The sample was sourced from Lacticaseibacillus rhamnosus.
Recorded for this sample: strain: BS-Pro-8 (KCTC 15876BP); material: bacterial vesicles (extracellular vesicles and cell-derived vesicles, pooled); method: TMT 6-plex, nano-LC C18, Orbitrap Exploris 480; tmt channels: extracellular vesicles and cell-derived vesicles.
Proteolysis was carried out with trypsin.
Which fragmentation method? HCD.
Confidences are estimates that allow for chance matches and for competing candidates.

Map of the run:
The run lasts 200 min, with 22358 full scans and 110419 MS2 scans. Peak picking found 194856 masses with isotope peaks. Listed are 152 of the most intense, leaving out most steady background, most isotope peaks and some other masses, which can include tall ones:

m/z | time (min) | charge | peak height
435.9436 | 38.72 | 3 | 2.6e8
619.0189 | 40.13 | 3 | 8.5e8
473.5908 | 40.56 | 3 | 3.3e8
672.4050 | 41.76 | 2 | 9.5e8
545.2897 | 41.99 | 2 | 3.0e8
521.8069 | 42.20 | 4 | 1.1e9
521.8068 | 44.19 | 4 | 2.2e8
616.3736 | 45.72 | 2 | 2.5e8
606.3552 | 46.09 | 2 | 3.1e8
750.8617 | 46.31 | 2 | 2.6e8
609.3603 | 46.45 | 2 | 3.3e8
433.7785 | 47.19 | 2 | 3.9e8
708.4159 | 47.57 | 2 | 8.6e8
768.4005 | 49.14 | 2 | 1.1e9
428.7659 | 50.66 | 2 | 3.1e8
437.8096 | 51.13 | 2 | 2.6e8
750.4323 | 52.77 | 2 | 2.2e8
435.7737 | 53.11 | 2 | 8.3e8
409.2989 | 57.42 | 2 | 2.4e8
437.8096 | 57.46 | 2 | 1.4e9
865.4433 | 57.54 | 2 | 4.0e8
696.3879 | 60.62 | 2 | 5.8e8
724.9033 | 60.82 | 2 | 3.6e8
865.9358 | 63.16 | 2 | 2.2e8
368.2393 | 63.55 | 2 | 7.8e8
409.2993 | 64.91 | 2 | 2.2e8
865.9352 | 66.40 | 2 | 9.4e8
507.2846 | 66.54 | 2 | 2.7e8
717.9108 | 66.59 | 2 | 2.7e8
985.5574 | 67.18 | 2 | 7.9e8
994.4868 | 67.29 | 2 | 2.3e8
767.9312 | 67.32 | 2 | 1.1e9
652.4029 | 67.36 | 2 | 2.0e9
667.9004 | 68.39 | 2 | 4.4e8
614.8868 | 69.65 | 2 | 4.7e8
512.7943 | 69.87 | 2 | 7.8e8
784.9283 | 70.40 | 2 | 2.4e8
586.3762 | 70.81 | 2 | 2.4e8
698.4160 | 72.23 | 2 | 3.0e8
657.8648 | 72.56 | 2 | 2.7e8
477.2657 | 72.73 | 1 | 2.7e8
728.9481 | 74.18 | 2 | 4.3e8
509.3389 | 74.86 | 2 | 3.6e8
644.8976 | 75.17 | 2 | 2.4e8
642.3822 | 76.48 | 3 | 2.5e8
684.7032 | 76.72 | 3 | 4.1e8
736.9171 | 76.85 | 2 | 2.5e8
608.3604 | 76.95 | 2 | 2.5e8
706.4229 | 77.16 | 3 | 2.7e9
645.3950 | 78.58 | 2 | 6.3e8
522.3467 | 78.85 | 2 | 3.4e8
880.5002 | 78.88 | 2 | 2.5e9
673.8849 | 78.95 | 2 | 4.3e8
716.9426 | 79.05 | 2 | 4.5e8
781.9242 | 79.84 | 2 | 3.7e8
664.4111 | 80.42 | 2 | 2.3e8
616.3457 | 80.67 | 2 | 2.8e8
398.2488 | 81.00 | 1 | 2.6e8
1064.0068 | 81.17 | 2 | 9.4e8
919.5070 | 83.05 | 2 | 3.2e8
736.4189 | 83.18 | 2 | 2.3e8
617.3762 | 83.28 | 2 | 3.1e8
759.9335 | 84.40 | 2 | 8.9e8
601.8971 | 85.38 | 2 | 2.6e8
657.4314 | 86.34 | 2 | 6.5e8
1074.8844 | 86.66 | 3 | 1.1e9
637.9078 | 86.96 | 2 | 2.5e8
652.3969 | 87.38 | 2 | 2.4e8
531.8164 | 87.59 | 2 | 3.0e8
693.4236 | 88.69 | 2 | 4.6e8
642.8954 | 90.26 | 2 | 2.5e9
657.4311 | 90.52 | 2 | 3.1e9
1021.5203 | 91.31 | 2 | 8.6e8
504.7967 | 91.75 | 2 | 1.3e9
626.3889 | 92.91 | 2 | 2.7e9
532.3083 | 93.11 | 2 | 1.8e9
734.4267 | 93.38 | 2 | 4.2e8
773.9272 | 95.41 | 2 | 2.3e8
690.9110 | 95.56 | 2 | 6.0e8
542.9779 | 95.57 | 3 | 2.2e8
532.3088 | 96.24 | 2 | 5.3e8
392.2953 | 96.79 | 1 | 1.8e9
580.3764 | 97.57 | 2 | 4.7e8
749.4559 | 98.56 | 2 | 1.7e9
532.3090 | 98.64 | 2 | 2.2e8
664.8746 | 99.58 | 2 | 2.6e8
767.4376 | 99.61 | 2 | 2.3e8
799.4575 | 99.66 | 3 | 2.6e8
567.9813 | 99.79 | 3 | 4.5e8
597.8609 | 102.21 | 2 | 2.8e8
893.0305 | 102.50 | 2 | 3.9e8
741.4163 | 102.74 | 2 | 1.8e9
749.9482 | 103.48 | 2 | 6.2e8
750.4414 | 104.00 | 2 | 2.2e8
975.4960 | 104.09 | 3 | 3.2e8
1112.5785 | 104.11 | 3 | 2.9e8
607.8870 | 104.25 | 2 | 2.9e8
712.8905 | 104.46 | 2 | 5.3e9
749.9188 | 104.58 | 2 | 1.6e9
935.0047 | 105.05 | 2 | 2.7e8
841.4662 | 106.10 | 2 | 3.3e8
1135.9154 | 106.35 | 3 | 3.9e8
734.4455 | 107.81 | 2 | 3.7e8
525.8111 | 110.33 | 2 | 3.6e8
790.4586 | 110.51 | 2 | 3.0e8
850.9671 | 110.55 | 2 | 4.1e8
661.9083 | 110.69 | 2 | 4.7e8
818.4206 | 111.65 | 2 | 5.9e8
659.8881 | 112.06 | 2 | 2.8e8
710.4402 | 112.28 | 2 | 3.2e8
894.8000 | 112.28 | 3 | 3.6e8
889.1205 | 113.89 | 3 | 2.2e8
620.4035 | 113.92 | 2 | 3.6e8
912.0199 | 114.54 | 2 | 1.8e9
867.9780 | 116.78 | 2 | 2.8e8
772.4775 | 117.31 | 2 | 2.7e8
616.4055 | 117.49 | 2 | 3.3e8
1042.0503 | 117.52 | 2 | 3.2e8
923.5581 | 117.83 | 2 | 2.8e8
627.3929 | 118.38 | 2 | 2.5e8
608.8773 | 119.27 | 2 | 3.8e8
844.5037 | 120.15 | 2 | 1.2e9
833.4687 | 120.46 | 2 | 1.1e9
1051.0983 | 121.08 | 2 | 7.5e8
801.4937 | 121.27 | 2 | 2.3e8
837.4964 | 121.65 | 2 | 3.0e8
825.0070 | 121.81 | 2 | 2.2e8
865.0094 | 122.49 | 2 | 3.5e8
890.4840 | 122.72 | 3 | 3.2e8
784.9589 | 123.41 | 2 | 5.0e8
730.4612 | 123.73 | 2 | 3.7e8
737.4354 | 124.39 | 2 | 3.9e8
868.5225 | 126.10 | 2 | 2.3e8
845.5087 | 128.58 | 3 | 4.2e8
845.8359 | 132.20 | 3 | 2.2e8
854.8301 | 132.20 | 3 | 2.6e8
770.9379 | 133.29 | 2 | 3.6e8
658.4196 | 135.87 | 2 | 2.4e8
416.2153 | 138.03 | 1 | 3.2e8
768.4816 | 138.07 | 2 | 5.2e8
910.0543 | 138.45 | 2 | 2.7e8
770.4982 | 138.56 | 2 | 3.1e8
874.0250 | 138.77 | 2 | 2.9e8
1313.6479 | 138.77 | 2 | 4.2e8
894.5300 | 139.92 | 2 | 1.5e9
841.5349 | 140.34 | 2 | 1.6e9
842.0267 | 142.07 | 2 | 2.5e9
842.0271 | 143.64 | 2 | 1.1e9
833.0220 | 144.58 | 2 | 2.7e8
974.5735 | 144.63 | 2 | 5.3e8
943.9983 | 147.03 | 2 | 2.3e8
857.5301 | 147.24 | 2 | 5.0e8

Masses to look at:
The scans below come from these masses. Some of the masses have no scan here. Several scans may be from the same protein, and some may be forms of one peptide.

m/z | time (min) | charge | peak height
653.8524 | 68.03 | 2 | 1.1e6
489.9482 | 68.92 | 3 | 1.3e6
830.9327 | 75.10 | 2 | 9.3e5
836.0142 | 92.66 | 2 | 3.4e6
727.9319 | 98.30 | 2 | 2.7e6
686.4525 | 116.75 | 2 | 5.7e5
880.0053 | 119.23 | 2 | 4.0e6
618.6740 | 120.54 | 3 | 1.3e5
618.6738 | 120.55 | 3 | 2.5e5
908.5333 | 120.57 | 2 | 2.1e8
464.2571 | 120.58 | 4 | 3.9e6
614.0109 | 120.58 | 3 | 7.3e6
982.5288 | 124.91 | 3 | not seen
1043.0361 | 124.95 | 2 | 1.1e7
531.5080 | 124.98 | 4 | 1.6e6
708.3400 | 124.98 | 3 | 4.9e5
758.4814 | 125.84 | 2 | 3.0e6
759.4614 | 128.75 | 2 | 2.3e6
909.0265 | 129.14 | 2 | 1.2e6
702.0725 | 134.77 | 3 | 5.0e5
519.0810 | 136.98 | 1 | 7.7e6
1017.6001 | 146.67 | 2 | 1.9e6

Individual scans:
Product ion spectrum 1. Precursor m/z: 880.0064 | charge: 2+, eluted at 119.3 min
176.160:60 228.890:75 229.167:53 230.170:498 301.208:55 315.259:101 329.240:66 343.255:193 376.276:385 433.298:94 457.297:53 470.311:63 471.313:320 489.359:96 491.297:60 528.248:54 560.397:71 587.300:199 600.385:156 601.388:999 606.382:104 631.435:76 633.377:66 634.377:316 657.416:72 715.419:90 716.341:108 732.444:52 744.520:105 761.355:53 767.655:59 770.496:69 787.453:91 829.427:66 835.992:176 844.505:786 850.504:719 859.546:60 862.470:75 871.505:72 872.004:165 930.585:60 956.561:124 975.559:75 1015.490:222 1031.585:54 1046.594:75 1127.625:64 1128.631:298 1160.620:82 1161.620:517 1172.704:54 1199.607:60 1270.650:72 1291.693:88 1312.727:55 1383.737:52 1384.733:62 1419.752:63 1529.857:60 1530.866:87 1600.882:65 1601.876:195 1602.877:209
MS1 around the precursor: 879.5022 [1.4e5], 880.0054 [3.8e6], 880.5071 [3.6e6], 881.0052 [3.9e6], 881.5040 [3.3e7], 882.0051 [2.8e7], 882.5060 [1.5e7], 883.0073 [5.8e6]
Ion assignments:
| m/z | ion |
|---|---|
| 376.28 | y1 |
| 489.36 | y2 |
| 560.40 | y3 |
| 631.44 | y4 |
| 744.52 | y5 |
| 859.55 | y6 |
| 930.59 | y7 |
| 1172.70 | y9 |
| 301.21 | b1 |
| 587.30 | b4 |
| 716.34 | b5 |
| 829.43 | b6 |
| 1015.49 | b8 |
| 1199.61 | b10 |
| 1270.65 | b11 |
| 1383.74 | b12 |
| 230.17 | whole tag |
| 1384.73 | b12+i |
Sequences that fit:
#1 [TMT6plex]-AGNDELADIAAIK[TMT6plex]: 99%
From: Dipeptide epimerase (E6L36_12290, A0A508YYM7)

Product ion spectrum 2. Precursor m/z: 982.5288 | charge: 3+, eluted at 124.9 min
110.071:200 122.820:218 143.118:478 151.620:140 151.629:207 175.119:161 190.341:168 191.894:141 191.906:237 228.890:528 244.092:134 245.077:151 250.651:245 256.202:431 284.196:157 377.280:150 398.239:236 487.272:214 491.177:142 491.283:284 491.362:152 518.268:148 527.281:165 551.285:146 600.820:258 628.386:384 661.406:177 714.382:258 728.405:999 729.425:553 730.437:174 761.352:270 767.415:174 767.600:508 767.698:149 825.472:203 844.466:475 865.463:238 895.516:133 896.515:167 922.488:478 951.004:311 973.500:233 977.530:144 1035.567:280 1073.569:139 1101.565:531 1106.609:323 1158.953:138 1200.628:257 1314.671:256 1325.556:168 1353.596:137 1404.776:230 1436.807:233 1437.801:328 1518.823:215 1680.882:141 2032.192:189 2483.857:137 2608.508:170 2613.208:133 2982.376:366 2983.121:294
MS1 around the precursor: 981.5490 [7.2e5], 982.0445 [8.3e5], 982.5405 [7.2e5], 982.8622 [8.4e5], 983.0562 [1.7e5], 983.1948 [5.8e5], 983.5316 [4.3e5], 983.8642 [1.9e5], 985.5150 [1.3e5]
Ion assignments:
| m/z | ion |
|---|---|
| 175.12 | y1 |
| 518.27 | y6 |
| 728.41 | y8 |
| 865.46 | y9 |
| 922.49 | y10 |
| 1035.57 | y11 |
| 1106.61 | y12 |
| 1404.78 | y16 |
| 1518.82 | y17 |
| 628.39 | b4 |
| 729.43 | b5 |
| 844.47 | b6 |
| 973.50 | b7 |
| 1101.57 | b8 |
| 1200.63 | b9 |
| 1314.67 | b10 |
| 1073.57 | a8 |
| 284.20 | int. LGL |
| 110.07 | imm(H) |
Sequences that fit:
#1 [TMT6plex]-DLGLTDEQVNINGGALALGHPLGASGAR: 99%
From: acetyl-CoA C-acetyltransferase (E6L36_05645, A0A508YYL8)

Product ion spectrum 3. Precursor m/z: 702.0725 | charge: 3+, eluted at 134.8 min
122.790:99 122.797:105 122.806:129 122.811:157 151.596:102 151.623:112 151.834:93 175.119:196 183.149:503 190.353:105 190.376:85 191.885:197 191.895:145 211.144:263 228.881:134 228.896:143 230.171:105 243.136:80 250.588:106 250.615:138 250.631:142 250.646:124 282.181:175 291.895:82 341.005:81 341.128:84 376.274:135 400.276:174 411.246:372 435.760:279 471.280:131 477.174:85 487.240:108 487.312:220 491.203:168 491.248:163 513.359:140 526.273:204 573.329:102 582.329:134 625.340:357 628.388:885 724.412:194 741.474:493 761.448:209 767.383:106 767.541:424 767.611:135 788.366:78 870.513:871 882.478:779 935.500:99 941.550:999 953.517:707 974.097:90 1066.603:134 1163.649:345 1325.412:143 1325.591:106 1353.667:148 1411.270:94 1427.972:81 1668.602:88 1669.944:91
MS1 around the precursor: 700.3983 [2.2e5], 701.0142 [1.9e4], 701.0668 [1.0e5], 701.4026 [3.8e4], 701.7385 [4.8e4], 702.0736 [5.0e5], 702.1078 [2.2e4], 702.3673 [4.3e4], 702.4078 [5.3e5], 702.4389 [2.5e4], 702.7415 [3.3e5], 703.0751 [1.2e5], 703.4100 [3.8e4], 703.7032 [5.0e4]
Ion assignments:
| m/z | ion |
|---|---|
| 175.12 | y1 |
| 411.25 | y3 |
| 526.27 | y4 |
| 625.34 | y5 |
| 724.41 | y6 |
| 882.48 | y8 |
| 953.52 | y9 |
| 1066.60 | y10 |
| 1163.65 | y11 |
| 582.33 | y11²⁺ |
| 400.28 | b2 |
| 513.36 | b3 |
| 628.39 | b4 |
| 741.47 | b5 |
| 870.51 | b6 |
| 941.55 | b7 |
| 935.50 | y9-H2O |
| 573.33 | y11-H2O²⁺ |
| 183.15 | int. PL-CO |
| 211.14 | int. PL |
| 282.18 | int. APL |
| 230.17 | whole tag |
Sequences that fit:
#1 [TMT6plex]-AVLDLEAPLAGTVVDVHR: 99%
From: Glycine cleavage system protein H (CYJ91_03365, A0AAP8J1P0)

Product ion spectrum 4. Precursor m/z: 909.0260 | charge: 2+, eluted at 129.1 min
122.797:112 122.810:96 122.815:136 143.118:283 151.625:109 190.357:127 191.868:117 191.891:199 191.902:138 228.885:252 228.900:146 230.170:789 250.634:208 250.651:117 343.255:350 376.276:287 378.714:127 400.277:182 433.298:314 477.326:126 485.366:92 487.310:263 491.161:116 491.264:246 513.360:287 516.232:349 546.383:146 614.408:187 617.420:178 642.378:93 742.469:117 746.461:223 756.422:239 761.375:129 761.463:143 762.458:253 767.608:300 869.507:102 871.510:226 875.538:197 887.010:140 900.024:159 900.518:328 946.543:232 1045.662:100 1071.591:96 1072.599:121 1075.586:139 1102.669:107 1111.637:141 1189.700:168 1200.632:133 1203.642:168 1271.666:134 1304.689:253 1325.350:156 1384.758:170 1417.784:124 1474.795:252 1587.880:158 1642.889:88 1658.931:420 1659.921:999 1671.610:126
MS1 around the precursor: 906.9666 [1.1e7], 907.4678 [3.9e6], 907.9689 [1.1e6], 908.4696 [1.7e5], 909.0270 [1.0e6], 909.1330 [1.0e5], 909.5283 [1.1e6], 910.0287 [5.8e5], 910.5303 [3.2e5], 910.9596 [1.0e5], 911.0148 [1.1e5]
Ion assignments:
| m/z | ion |
|---|---|
| 376.28 | y1 |
| 433.30 | y2 |
| 546.38 | y3 |
| 617.42 | y4 |
| 746.46 | y5 |
| 946.54 | y7 |
| 1075.59 | y8 |
| 1203.64 | y9 |
| 1304.69 | y10 |
| 1417.78 | y11 |
| 1474.80 | y12 |
| 343.26 | b1 |
| 400.28 | b2 |
| 513.36 | b3 |
| 614.41 | b4 |
| 742.47 | b5 |
| 871.51 | b6 |
| 1071.59 | b8 |
| 1200.63 | b9 |
| 1271.67 | b10 |
| 1384.76 | b11 |
| 485.37 | a3 |
| 900.02 | prec-H2O²⁺ |
| 900.52 | prec-NH3²⁺ |
| 230.17 | whole tag |
| 1072.60 | b8+i |
Sequences that fit:
#1 [TMT6plex]-LGLTQEAQ[Deamidated]EALGK[TMT6plex]: 98%
From: Glycine cleavage system protein H (CYJ91_03365, A0AAP8J1P0)

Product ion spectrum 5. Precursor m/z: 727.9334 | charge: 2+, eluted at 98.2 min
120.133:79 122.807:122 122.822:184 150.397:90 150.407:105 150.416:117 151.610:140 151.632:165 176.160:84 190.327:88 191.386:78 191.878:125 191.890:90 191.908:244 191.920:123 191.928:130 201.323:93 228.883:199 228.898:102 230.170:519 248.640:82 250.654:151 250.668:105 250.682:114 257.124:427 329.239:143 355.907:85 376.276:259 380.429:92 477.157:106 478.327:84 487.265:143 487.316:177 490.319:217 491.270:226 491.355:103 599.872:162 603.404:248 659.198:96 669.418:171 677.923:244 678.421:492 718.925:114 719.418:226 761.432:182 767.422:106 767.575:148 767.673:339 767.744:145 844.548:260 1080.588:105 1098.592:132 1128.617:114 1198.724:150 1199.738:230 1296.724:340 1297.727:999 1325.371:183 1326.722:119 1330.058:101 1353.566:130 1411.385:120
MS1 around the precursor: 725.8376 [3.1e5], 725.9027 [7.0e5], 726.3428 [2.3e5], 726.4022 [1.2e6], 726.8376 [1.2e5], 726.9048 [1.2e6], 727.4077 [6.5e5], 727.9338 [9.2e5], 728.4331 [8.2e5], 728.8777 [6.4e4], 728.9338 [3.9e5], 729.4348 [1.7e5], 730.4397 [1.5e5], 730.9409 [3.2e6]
Ion assignments: none
Sequences that fit: none found

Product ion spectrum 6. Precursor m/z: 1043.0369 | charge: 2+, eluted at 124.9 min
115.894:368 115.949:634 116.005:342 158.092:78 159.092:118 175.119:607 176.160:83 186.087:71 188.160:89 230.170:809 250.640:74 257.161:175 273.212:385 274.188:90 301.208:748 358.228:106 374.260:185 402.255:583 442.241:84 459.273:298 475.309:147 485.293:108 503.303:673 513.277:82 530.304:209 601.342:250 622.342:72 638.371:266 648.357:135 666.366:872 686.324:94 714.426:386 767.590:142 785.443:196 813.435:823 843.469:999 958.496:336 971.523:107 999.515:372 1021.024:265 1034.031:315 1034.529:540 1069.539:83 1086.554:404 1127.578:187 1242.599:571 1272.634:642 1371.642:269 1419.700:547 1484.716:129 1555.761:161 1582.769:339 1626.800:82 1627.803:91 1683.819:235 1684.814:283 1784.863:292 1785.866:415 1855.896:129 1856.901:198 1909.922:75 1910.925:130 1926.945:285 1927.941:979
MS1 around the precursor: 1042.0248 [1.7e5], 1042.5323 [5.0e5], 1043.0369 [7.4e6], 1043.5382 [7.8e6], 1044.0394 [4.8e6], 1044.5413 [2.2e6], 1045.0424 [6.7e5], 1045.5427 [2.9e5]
Ion assignments:
| m/z | ion |
|---|---|
| 175.12 | y1 |
| 274.19 | y2 |
| 459.27 | y4 |
| 530.30 | y5 |
| 601.34 | y6 |
| 714.43 | y7 |
| 843.47 | y8 |
| 958.50 | y9 |
| 1086.55 | y10 |
| 1272.63 | y11 |
| 1419.70 | y12 |
| 1582.77 | y13 |
| 1784.86 | y15 |
| 301.21 | b1 |
| 402.26 | b2 |
| 503.30 | b3 |
| 666.37 | b4 |
| 813.44 | b5 |
| 999.52 | b6 |
| 1127.58 | b7 |
| 1242.60 | b8 |
| 1371.64 | b9 |
| 1484.72 | b10 |
| 1555.76 | b11 |
| 1626.80 | b12 |
| 1683.82 | b13 |
| 158.09 | y1-NH3 |
| 257.16 | y2-NH3 |
| 442.24 | y4-NH3 |
| 513.28 | y5-NH3 |
| 485.29 | b3-H2O |
| 648.36 | b4-H2O |
| 273.21 | a1 |
| 374.26 | a2 |
| 475.31 | a3 |
| 638.37 | a4 |
| 785.44 | a5 |
| 971.52 | a6 |
| 1034.03 | prec-H2O²⁺ |
| 1034.53 | prec-NH3²⁺ |
| 186.09 | int. GQ |
| 159.09 | imm(W) |
| 230.17 | whole tag |
| 1627.80 | b12+i |
| 1684.81 | b13+i |
| 1785.87 | y15+i |
Sequences that fit:
#1 [TMT6plex]-ATTYFWQDELAAGQVR: 99%
From: Glycine cleavage system protein H (CYJ91_03365, A0AAP8J1P0)

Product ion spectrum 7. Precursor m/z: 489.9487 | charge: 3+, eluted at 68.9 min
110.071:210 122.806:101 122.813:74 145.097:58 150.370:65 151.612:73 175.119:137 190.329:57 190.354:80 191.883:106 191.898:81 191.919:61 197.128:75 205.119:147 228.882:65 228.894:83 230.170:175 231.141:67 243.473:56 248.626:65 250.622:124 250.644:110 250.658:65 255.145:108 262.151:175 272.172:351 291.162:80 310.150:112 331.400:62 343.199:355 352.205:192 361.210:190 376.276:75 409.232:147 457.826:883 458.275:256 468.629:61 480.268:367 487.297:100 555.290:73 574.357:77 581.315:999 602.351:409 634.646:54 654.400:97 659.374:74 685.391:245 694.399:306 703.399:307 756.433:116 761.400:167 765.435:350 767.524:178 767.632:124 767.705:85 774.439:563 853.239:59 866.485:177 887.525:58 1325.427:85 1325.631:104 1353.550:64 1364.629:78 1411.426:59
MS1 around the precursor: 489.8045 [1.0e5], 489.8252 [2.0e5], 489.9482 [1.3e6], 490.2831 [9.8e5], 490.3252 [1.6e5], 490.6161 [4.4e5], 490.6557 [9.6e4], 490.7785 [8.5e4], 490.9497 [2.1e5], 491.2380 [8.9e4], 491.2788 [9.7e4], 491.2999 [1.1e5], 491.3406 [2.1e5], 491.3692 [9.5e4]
Ion assignments:
| m/z | ion |
|---|---|
| 175.12 | y1 |
| 272.17 | y2 |
| 409.23 | y3 |
| 205.12 | y3²⁺ |
| 480.27 | y4 |
| 581.32 | y5 |
| 291.16 | y5²⁺ |
| 694.40 | y6 |
| 765.44 | y7 |
| 866.49 | y8 |
| 361.21 | b1 |
| 602.35 | b3 |
| 703.40 | b4 |
| 774.44 | b5 |
| 887.53 | b6 |
| 255.15 | y2-NH3 |
| 685.39 | b4-H2O |
| 756.43 | b5-H2O |
| 574.36 | a3 |
| 310.15 | int. TAH |
| 343.20 | int. QIT |
| 110.07 | imm(H) |
| 230.17 | whole tag |
Sequences that fit:
#1 [TMT6plex]-MQITAITAHPR: 99%
From: Dipeptide epimerase (E6L36_12290, A0A508YYM7)

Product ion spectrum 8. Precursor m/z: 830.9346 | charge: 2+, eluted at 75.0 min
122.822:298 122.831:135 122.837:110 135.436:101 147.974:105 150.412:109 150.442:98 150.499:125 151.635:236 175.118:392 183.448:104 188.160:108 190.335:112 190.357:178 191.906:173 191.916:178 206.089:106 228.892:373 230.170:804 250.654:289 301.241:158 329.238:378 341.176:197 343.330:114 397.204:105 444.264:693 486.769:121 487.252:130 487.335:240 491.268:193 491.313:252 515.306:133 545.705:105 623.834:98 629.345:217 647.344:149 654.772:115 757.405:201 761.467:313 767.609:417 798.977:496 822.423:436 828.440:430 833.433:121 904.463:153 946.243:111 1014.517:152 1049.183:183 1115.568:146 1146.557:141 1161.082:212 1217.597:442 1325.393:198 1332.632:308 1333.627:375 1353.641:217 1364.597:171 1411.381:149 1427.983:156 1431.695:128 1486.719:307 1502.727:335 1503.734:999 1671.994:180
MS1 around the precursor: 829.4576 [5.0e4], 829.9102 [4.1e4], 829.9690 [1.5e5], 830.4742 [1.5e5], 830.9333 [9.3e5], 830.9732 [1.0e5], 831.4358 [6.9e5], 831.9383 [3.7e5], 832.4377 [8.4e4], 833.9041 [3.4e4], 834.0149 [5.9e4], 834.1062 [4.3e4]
Ion assignments:
| m/z | ion |
|---|---|
| 175.12 | y1 |
| 647.34 | y6 |
| 833.43 | y7 |
| 904.46 | y8 |
| 1146.56 | y10 |
| 1217.60 | y11 |
| 1332.63 | y12 |
| 329.24 | b1 |
| 444.26 | b2 |
| 515.31 | b3 |
| 629.35 | b4 |
| 757.41 | b5 |
| 828.44 | b6 |
| 1014.52 | b7 |
| 1115.57 | b8 |
| 301.24 | a1 |
| 822.42 | prec-NH3²⁺ |
| 230.17 | whole tag |
| 1333.63 | y12+i |
Sequences that fit:
#1 [TMT6plex]-VDANQAWTAAQTR: 99%
From: Dipeptide epimerase (E6L36_12290, A0A508YYM7)

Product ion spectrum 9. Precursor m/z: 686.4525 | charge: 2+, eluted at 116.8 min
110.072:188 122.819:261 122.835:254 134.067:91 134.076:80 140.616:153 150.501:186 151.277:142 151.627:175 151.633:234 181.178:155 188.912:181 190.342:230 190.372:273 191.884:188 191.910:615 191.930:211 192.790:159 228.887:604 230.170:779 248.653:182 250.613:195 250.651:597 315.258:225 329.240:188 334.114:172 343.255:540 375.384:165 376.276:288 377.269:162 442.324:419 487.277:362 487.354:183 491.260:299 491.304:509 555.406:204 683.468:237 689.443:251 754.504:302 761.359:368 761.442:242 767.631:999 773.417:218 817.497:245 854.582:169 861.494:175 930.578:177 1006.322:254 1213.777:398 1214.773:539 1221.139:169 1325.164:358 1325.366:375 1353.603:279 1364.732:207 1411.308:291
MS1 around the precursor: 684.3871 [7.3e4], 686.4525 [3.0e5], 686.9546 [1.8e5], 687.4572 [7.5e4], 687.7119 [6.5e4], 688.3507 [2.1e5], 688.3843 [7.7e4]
Ion assignments:
| m/z | ion |
|---|---|
| 376.28 | y1 |
| 689.44 | y4 |
| 817.50 | y5 |
| 930.58 | y6 |
| 343.26 | b1 |
| 442.32 | b2 |
| 555.41 | b3 |
| 683.47 | b4 |
| 754.50 | b5 |
| 315.26 | a1 |
| 230.17 | whole tag |
Sequences that fit:
#1 [TMT6plex]-LVIQAIEK[TMT6plex]: 99%
From: Ribonuclease HI (CYJ91_01940, A0AAP8J2J9)

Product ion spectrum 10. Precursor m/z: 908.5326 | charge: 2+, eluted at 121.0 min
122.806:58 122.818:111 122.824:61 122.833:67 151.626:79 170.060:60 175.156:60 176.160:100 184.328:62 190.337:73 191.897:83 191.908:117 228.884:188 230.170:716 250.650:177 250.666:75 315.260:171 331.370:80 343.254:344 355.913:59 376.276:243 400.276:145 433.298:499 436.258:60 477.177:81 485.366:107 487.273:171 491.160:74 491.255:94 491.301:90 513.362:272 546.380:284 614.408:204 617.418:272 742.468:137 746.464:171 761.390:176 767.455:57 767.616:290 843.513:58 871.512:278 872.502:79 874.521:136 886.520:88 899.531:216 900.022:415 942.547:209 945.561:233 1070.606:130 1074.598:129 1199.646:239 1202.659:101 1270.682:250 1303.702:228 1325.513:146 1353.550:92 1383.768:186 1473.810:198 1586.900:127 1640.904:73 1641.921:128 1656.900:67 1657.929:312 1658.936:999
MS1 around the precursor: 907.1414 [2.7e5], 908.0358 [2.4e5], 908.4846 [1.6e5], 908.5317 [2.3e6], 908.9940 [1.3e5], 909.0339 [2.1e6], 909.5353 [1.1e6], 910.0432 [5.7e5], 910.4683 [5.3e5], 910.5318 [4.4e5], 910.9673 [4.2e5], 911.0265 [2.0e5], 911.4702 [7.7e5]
Compared with scan 4, this peptide measures about 0.99 Da lighter. The peaks in common include that scan's b4, b5, b6, y1, y2, y3, y4 and y5. Moved by the same mass: that scan's b8 to 1070.61, b9 to 1199.65, b10 to 1270.68, b11 to 1383.77, y7 to 945.56.
Ion assignments:
| m/z | ion |
|---|---|
| 376.28 | y1 |
| 433.30 | y2 |
| 546.38 | y3 |
| 617.42 | y4 |
| 746.46 | y5 |
| 874.52 | y6 |
| 945.56 | y7 |
| 1074.60 | y8 |
| 1202.66 | y9 |
| 1303.70 | y10 |
| 1473.81 | y12 |
| 343.25 | b1 |
| 400.28 | b2 |
| 513.36 | b3 |
| 614.41 | b4 |
| 742.47 | b5 |
| 871.51 | b6 |
| 942.55 | b7 |
| 1070.61 | b8 |
| 1199.65 | b9 |
| 1270.68 | b10 |
| 1383.77 | b11 |
| 315.26 | a1 |
| 485.37 | a3 |
| 843.51 | a6 |
| 899.53 | prec-H2O²⁺ |
| 900.02 | prec-NH3²⁺ |
| 230.17 | whole tag |
Sequences that fit:
#1 [TMT6plex]-LGLTQEAQEALGK[TMT6plex]: 99%
From: Glycine cleavage system protein H (CYJ91_03365, A0AAP8J1P0)

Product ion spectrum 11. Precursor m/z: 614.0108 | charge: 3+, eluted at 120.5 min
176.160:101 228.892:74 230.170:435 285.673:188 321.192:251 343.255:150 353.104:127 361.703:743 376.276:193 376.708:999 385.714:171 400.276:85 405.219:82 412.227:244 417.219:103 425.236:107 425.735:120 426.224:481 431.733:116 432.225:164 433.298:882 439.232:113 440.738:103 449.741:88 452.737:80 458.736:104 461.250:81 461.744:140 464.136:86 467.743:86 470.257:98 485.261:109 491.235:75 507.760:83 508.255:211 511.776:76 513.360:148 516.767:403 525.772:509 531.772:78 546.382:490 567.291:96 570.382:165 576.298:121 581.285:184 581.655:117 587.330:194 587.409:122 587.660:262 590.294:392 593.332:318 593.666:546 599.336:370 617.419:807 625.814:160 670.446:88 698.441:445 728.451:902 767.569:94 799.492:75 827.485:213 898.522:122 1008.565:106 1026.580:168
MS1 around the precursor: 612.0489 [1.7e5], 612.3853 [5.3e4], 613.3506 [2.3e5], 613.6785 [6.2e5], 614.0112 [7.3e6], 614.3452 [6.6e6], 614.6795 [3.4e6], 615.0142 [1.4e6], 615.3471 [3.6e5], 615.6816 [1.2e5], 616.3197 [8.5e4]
Compared with scan 10, this peptide measures about 23.96 Da heavier. The peaks in common include scan 10's b1, b2, b3, y1, y2, y3 and y4.
Ion assignments:
| m/z | ion |
|---|---|
| 376.28 | y1 |
| 433.30 | y2 |
| 546.38 | y3 |
| 617.42 | y4 |
| 385.71 | y5²⁺ |
| 449.74 | y6²⁺ |
| 485.26 | y7²⁺ |
| 343.26 | b1 |
| 400.28 | b2 |
| 513.36 | b3 |
| 376.71 | y5-H2O²⁺ |
| 440.74 | y6-H2O²⁺ |
| 353.10 | int. AQE[Cation:Al] |
| 230.17 | whole tag |
Sequences that fit:
#1 [TMT6plex]-LGLTQEAQEALGK[TMT6plex] plus an aluminium ion in place of three protons (+23.958 Da), site not determined: 90%
From: Glycine cleavage system protein H (CYJ91_03365, A0AAP8J1P0)

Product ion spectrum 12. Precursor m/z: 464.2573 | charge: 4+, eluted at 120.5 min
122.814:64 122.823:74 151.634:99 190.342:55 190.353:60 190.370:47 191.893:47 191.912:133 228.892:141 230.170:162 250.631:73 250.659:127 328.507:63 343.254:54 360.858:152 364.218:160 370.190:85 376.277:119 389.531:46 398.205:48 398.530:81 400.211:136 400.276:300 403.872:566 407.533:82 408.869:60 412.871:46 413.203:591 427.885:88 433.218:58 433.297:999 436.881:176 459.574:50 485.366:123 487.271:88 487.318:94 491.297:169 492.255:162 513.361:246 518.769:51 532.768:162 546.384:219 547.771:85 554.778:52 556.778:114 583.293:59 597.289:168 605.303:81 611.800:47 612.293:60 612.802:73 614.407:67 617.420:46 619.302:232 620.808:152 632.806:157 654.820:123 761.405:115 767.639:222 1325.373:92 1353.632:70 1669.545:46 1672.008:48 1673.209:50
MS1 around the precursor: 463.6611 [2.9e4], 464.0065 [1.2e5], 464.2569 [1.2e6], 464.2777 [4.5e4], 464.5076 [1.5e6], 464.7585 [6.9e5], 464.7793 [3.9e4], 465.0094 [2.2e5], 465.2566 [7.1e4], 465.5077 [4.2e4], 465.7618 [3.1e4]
Relative to scan 10, this peptide measures about 37.95 Da heavier. Shared peaks include that scan's b1, b2, b3, b4, y1, y2, y3 and y4.
Ion assignments:
| m/z | ion |
|---|---|
| 376.28 | y1 |
| 433.30 | y2 |
| 546.38 | y3 |
| 617.42 | y4 |
| 492.26 | y7²⁺ |
| 556.78 | y8²⁺ |
| 620.81 | y9²⁺ |
| 343.25 | b1 |
| 400.28 | b2 |
| 513.36 | b3 |
| 614.41 | b4 |
| 547.77 | y8-H2O²⁺ |
| 611.80 | y9-H2O²⁺ |
| 612.29 | y9-NH3²⁺ |
| 485.37 | a3 |
| 230.17 | whole tag |
Sequences that fit:
#1 [TMT6plex]-LGLTQEAQEALGK[TMT6plex] plus a calcium ion in place of two protons (+37.947 Da), site not determined: 90%
From: Glycine cleavage system protein H (CYJ91_03365, A0AAP8J1P0)

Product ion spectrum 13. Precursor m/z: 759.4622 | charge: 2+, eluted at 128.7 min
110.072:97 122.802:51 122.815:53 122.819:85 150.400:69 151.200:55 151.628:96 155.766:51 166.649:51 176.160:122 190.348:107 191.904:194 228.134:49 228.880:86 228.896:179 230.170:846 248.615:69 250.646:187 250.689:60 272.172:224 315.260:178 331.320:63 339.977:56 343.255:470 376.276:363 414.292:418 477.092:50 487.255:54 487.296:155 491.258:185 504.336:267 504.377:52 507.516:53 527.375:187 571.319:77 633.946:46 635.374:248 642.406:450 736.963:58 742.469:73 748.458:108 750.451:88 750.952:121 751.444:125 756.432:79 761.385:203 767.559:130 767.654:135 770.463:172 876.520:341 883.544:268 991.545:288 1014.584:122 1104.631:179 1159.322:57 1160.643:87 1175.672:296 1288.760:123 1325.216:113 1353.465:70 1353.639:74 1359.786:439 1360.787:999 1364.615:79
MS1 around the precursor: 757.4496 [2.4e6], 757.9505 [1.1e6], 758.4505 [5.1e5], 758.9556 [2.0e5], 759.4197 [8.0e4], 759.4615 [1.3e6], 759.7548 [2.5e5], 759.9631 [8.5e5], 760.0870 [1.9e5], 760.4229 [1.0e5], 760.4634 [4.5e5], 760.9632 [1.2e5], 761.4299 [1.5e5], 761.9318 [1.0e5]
Ion assignments:
| m/z | ion |
|---|---|
| 376.28 | y1 |
| 504.34 | y2 |
| 635.37 | y3 |
| 748.46 | y4 |
| 876.52 | y5 |
| 991.55 | y6 |
| 1104.63 | y7 |
| 1175.67 | y8 |
| 343.26 | b1 |
| 414.29 | b2 |
| 527.38 | b3 |
| 642.41 | b4 |
| 770.46 | b5 |
| 883.54 | b6 |
| 1014.58 | b7 |
| 315.26 | a1 |
| 742.47 | a5 |
| 750.45 | prec-H2O²⁺ |
| 750.95 | prec-NH3²⁺ |
| 230.17 | whole tag |
Sequences that fit:
#1 [TMT6plex]-LAIDQLMQK[TMT6plex]: 99%
From: acetyl-CoA C-acetyltransferase (E6L36_05645, A0A508YYL8)

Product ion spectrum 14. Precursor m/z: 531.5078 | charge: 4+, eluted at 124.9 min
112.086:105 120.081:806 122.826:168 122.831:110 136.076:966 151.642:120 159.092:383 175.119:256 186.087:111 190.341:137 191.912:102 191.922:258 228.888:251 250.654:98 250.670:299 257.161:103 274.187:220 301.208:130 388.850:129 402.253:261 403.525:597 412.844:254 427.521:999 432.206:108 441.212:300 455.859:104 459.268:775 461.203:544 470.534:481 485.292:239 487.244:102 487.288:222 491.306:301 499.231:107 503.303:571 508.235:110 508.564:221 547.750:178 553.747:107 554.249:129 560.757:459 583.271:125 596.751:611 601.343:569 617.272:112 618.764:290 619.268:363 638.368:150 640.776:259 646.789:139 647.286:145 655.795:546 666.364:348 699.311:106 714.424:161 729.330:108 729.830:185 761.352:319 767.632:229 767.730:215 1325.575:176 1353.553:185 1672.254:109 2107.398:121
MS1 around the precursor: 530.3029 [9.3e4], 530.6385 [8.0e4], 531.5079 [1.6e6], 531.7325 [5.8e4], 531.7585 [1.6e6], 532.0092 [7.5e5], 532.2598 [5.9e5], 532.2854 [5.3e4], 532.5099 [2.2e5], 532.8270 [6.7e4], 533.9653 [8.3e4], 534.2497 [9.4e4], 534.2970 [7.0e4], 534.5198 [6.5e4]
Compared with scan 6, this peptide measures about 37.94 Da heavier. Recurring here: scan 6's b2, b3, b4, y1, y2, y4, y6 and y7.
Ion assignments:
| m/z | ion |
|---|---|
| 175.12 | y1 |
| 274.19 | y2 |
| 459.27 | y4 |
| 601.34 | y6 |
| 714.42 | y7 |
| 441.21 | y8²⁺ |
| 655.80 | y11²⁺ |
| 729.33 | y12²⁺ |
| 301.21 | b1 |
| 402.25 | b2 |
| 503.30 | b3 |
| 666.36 | b4 |
| 257.16 | y2-NH3 |
| 432.21 | y8-H2O²⁺ |
| 553.75 | y10-H2O²⁺ |
| 646.79 | y11-H2O²⁺ |
| 647.29 | y11-NH3²⁺ |
| 485.29 | b3-H2O |
| 638.37 | a4 |
| 186.09 | int. GQ |
| 112.09 | imm(R-NH3) |
| 120.08 | imm(F) |
| 136.08 | imm(Y) |
| 159.09 | imm(W) |
| 554.25 | y10-H2O²⁺+i |
| 729.83 | y12²⁺+i |
Sequences that fit:
#1 [TMT6plex]-ATTYFWQDELAAGQVR plus a calcium ion in place of two protons (+37.947 Da), site not determined: 90%
From: Glycine cleavage system protein H (CYJ91_03365, A0AAP8J1P0)

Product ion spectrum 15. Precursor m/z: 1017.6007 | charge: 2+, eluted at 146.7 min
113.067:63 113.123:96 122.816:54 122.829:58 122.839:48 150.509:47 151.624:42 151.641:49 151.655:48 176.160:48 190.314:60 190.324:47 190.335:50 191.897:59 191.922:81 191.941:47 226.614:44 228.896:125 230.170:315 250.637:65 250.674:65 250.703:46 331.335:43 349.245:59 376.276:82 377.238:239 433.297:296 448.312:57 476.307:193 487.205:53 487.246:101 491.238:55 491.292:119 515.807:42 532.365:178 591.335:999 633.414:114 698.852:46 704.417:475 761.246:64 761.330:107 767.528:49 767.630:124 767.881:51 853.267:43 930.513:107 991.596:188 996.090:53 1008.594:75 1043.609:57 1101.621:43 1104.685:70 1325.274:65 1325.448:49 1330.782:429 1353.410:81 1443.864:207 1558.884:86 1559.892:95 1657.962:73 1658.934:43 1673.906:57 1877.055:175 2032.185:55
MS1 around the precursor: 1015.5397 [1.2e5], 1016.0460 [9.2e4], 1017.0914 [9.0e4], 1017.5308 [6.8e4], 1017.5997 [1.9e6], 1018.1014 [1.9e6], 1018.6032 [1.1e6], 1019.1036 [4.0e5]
Ion assignments:
| m/z | ion |
|---|---|
| 376.28 | y1 |
| 433.30 | y2 |
| 532.37 | y3 |
| 633.41 | y4 |
| 991.60 | y8 |
| 1104.69 | y9 |
| 1330.78 | y11 |
| 1443.86 | y12 |
| 1558.88 | y13 |
| 1657.96 | y14 |
| 377.24 | b1 |
| 476.31 | b2 |
| 591.34 | b3 |
| 704.42 | b4 |
| 930.51 | b6 |
| 1043.61 | b7 |
| 1658.93 | b14 |
| 349.25 | a1 |
| 448.31 | a2 |
| 1008.59 | prec-H2O²⁺ |
| 230.17 | whole tag |
| 1559.89 | y13+i |
Sequences that fit:
#1 [TMT6plex]-FVDLPEIGTSLTVGK[TMT6plex]: 99%
From: Glycine cleavage system protein H (CYJ91_03365, A0AAP8J1P0)

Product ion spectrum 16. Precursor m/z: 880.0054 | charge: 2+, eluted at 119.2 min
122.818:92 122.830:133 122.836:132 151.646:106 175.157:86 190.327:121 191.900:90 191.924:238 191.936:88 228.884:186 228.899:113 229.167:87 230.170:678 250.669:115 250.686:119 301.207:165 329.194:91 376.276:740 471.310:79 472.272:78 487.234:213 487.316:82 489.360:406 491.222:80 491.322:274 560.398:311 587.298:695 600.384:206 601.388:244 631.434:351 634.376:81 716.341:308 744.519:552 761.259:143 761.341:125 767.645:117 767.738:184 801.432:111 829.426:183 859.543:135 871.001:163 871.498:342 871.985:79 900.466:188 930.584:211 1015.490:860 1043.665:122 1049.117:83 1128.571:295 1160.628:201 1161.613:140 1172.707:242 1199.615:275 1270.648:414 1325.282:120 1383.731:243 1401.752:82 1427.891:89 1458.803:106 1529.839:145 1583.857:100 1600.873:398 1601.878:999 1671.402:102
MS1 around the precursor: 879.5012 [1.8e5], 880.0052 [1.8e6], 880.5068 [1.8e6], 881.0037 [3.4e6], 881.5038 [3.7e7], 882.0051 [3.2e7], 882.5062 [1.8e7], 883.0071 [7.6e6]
The same precursor as scan 1 and at about the same time. Shared peaks include that scan's y1, y2, y3, y4, y5, y6, y7 and y9.
Ion assignments:
| m/z | ion |
|---|---|
| 376.28 | y1 |
| 489.36 | y2 |
| 560.40 | y3 |
| 631.43 | y4 |
| 744.52 | y5 |
| 859.54 | y6 |
| 930.58 | y7 |
| 1043.67 | y8 |
| 1172.71 | y9 |
| 1458.80 | y12 |
| 301.21 | b1 |
| 472.27 | b3 |
| 587.30 | b4 |
| 716.34 | b5 |
| 829.43 | b6 |
| 900.47 | b7 |
| 1015.49 | b8 |
| 1128.57 | b9 |
| 1199.62 | b10 |
| 1270.65 | b11 |
| 1383.73 | b12 |
| 801.43 | a6 |
| 871.00 | prec-H2O²⁺ |
| 871.50 | prec-NH3²⁺ |
| 230.17 | whole tag |
Sequences that fit:
#1 [TMT6plex]-AGNDELADIAAIK[TMT6plex]: 99%
From: Dipeptide epimerase (E6L36_12290, A0A508YYM7)

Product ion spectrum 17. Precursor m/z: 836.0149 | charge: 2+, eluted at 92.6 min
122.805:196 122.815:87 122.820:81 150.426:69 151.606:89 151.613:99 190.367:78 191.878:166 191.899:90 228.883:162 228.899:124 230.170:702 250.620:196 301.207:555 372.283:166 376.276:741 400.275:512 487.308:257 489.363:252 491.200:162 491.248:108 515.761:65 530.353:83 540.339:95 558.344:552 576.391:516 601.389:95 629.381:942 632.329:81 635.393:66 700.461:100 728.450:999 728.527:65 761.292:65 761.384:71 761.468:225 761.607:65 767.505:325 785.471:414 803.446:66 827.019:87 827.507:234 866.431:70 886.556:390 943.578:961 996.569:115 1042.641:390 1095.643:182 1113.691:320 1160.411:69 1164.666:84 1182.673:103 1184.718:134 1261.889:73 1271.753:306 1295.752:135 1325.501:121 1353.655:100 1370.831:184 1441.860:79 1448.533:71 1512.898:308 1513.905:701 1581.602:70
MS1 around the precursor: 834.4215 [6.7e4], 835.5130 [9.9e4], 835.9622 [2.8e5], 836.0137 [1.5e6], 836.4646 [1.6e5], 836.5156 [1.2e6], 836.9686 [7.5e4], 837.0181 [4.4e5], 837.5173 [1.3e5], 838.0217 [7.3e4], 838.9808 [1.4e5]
Ion assignments:
| m/z | ion |
|---|---|
| 376.28 | y1 |
| 489.36 | y2 |
| 576.39 | y3 |
| 886.56 | y6 |
| 943.58 | y7 |
| 1042.64 | y8 |
| 1113.69 | y9 |
| 1184.72 | y10 |
| 1271.75 | y11 |
| 1370.83 | y12 |
| 301.21 | b1 |
| 400.28 | b2 |
| 487.31 | b3 |
| 558.34 | b4 |
| 629.38 | b5 |
| 728.45 | b6 |
| 785.47 | b7 |
| 996.57 | b9 |
| 1095.64 | b10 |
| 1182.67 | b11 |
| 1295.75 | b12 |
| 540.34 | b4-H2O |
| 1164.67 | b11-H2O |
| 372.28 | a2 |
| 530.35 | a4 |
| 601.39 | a5 |
| 827.51 | prec-NH3²⁺ |
| 230.17 | whole tag |
Sequences that fit:
#1 [TMT6plex]-AVSAAVGPNVSIK[TMT6plex]: 99%
From: Dipeptide epimerase (E6L36_12290, A0A508YYM7)

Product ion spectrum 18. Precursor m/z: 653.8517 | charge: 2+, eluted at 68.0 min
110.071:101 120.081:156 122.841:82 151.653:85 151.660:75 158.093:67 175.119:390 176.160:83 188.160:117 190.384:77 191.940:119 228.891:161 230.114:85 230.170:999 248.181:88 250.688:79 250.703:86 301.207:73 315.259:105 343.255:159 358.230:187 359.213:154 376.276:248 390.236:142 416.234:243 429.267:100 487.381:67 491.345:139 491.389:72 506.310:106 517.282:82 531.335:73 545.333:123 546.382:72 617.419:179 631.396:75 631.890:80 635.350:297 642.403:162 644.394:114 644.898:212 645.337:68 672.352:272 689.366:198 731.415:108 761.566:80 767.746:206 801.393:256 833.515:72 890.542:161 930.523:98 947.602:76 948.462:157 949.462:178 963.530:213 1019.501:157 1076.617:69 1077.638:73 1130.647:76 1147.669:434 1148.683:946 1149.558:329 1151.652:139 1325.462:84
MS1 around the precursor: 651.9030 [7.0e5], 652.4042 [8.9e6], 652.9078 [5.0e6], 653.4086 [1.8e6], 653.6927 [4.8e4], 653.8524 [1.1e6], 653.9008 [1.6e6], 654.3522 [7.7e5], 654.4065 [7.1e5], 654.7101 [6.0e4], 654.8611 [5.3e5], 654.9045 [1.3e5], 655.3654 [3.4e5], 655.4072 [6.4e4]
Ion assignments:
| m/z | ion |
|---|---|
| 175.12 | y1 |
| 506.31 | y4 |
| 635.35 | y5 |
| 358.23 | b1 |
| 429.27 | b2 |
| 672.35 | b4 |
| 801.39 | b5 |
| 948.46 | b6 |
| 1019.50 | b7 |
| 158.09 | y1-NH3 |
| 645.34 | prec-NH3²⁺ |
| 120.08 | imm(F) |
| 230.17 | whole tag |
| 949.46 | b6+i |
Sequences that fit:
#1 [TMT6plex]-QAQDEFALR: 99%
From: acetyl-CoA C-acetyltransferase (E6L36_05645, A0A508YYL8)

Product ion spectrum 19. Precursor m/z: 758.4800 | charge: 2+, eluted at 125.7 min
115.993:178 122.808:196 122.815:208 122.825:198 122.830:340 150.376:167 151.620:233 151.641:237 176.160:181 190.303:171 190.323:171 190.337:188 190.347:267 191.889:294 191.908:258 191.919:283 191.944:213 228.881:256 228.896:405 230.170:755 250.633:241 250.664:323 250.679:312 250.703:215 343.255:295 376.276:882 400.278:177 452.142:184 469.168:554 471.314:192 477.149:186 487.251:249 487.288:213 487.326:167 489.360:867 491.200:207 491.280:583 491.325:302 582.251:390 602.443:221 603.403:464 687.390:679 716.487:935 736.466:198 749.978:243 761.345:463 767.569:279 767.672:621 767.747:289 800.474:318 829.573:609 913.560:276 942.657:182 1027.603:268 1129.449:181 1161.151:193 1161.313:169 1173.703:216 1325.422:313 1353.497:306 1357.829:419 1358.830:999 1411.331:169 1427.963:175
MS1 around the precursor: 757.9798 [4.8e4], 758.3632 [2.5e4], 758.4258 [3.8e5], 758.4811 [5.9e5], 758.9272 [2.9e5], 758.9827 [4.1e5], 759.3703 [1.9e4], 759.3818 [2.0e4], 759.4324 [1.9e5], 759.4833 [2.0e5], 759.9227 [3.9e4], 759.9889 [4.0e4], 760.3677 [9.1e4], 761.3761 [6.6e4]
Ion assignments:
| m/z | ion |
|---|---|
| 376.28 | y1 |
| 489.36 | y2 |
| 603.40 | y3 |
| 716.49 | y4 |
| 829.57 | y5 |
| 1173.70 | y9 |
| 343.26 | b1 |
| 400.28 | b2 |
| 471.31 | b3 |
| 687.39 | b5 |
| 800.47 | b6 |
| 913.56 | b7 |
| 1027.60 | b8 |
| 230.17 | whole tag |
Sequences that fit:
#1 [TMT6plex]-LGATDLINIK[TMT6plex]: 99%
From: Dipeptide epimerase (E6L36_12290, A0A508YYM7)

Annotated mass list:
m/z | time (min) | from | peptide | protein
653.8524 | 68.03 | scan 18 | [TMT6plex]-QAQDEFALR | acetyl-CoA C-acetyltransferase (A0A508YYL8)
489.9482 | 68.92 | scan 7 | [TMT6plex]-MQITAITAHPR | Dipeptide epimerase (A0A508YYM7)
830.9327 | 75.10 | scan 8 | [TMT6plex]-VDANQAWTAAQTR | Dipeptide epimerase (A0A508YYM7)
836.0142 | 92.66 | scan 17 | [TMT6plex]-AVSAAVGPNVSIK[TMT6plex] | Dipeptide epimerase (A0A508YYM7)
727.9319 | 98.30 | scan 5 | unknown | -
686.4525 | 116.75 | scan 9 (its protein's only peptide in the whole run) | [TMT6plex]-LVIQAIEK[TMT6plex] | Ribonuclease HI (A0AAP8J2J9) (rests on one peptide)
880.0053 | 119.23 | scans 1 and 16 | [TMT6plex]-AGNDELADIAAIK[TMT6plex] | Dipeptide epimerase (A0A508YYM7)
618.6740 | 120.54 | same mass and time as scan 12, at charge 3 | [TMT6plex]-LGLTQEAQEALGK[TMT6plex] and a calcium ion in place of two protons (+37.947 Da), position not fixed by the fragments | Glycine cleavage system protein H (A0AAP8J1P0)
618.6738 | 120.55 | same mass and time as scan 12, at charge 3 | [TMT6plex]-LGLTQEAQEALGK[TMT6plex] with a calcium ion in place of two protons (+37.947 Da); the site is not settled | Glycine cleavage system protein H (A0AAP8J1P0)
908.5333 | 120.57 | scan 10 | [TMT6plex]-LGLTQEAQEALGK[TMT6plex] | Glycine cleavage system protein H (A0AAP8J1P0)
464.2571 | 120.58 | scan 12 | [TMT6plex]-LGLTQEAQEALGK[TMT6plex] with a calcium ion in place of two protons (+37.947 Da); the site is not settled | Glycine cleavage system protein H (A0AAP8J1P0)
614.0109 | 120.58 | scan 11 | [TMT6plex]-LGLTQEAQEALGK[TMT6plex] and an aluminium ion in place of three protons (+23.958 Da), position not fixed by the fragments | Glycine cleavage system protein H (A0AAP8J1P0)
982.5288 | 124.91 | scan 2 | [TMT6plex]-DLGLTDEQVNINGGALALGHPLGASGAR | acetyl-CoA C-acetyltransferase (A0A508YYL8)
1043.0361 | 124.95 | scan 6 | [TMT6plex]-ATTYFWQDELAAGQVR | Glycine cleavage system protein H (A0AAP8J1P0)
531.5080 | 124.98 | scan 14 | [TMT6plex]-ATTYFWQDELAAGQVR with a calcium ion in place of two protons (+37.947 Da) (unlocalised) | Glycine cleavage system protein H (A0AAP8J1P0)
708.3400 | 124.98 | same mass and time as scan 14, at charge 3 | [TMT6plex]-ATTYFWQDELAAGQVR with a calcium ion in place of two protons (+37.947 Da); the site is not settled | Glycine cleavage system protein H (A0AAP8J1P0)
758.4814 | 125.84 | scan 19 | [TMT6plex]-LGATDLINIK[TMT6plex] | Dipeptide epimerase (A0A508YYM7)
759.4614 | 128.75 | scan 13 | [TMT6plex]-LAIDQLMQK[TMT6plex] | acetyl-CoA C-acetyltransferase (A0A508YYL8)
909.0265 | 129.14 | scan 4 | [TMT6plex]-LGLTQEAQ[Deamidated]EALGK[TMT6plex] | Glycine cleavage system protein H (A0AAP8J1P0)
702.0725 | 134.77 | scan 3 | [TMT6plex]-AVLDLEAPLAGTVVDVHR | Glycine cleavage system protein H (A0AAP8J1P0)
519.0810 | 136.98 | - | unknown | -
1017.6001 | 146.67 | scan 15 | [TMT6plex]-FVDLPEIGTSLTVGK[TMT6plex] | Glycine cleavage system protein H (A0AAP8J1P0)

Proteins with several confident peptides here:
- Scans 1, 7, 8, 16, 17 and 19: 5 peptides of Dipeptide epimerase (E6L36_12290, A0A508YYM7). These scans cover residues 1-11, 162-200 and 255-264 of its 355 residues.
- Scans 2, 13 and 18: 3 peptides of acetyl-CoA C-acetyltransferase (E6L36_05645, A0A508YYL8). These scans cover residues 173-181, 294-302 and 329-356 of its 393 residues.
- Scans 3, 4, 6, 10, 11, 12, 14 and 15: 4 peptides of Glycine cleavage system protein H (CYJ91_03365, A0AAP8J1P0). These scans cover residues 2-30, 33-47 and 57-74 of its 99 residues.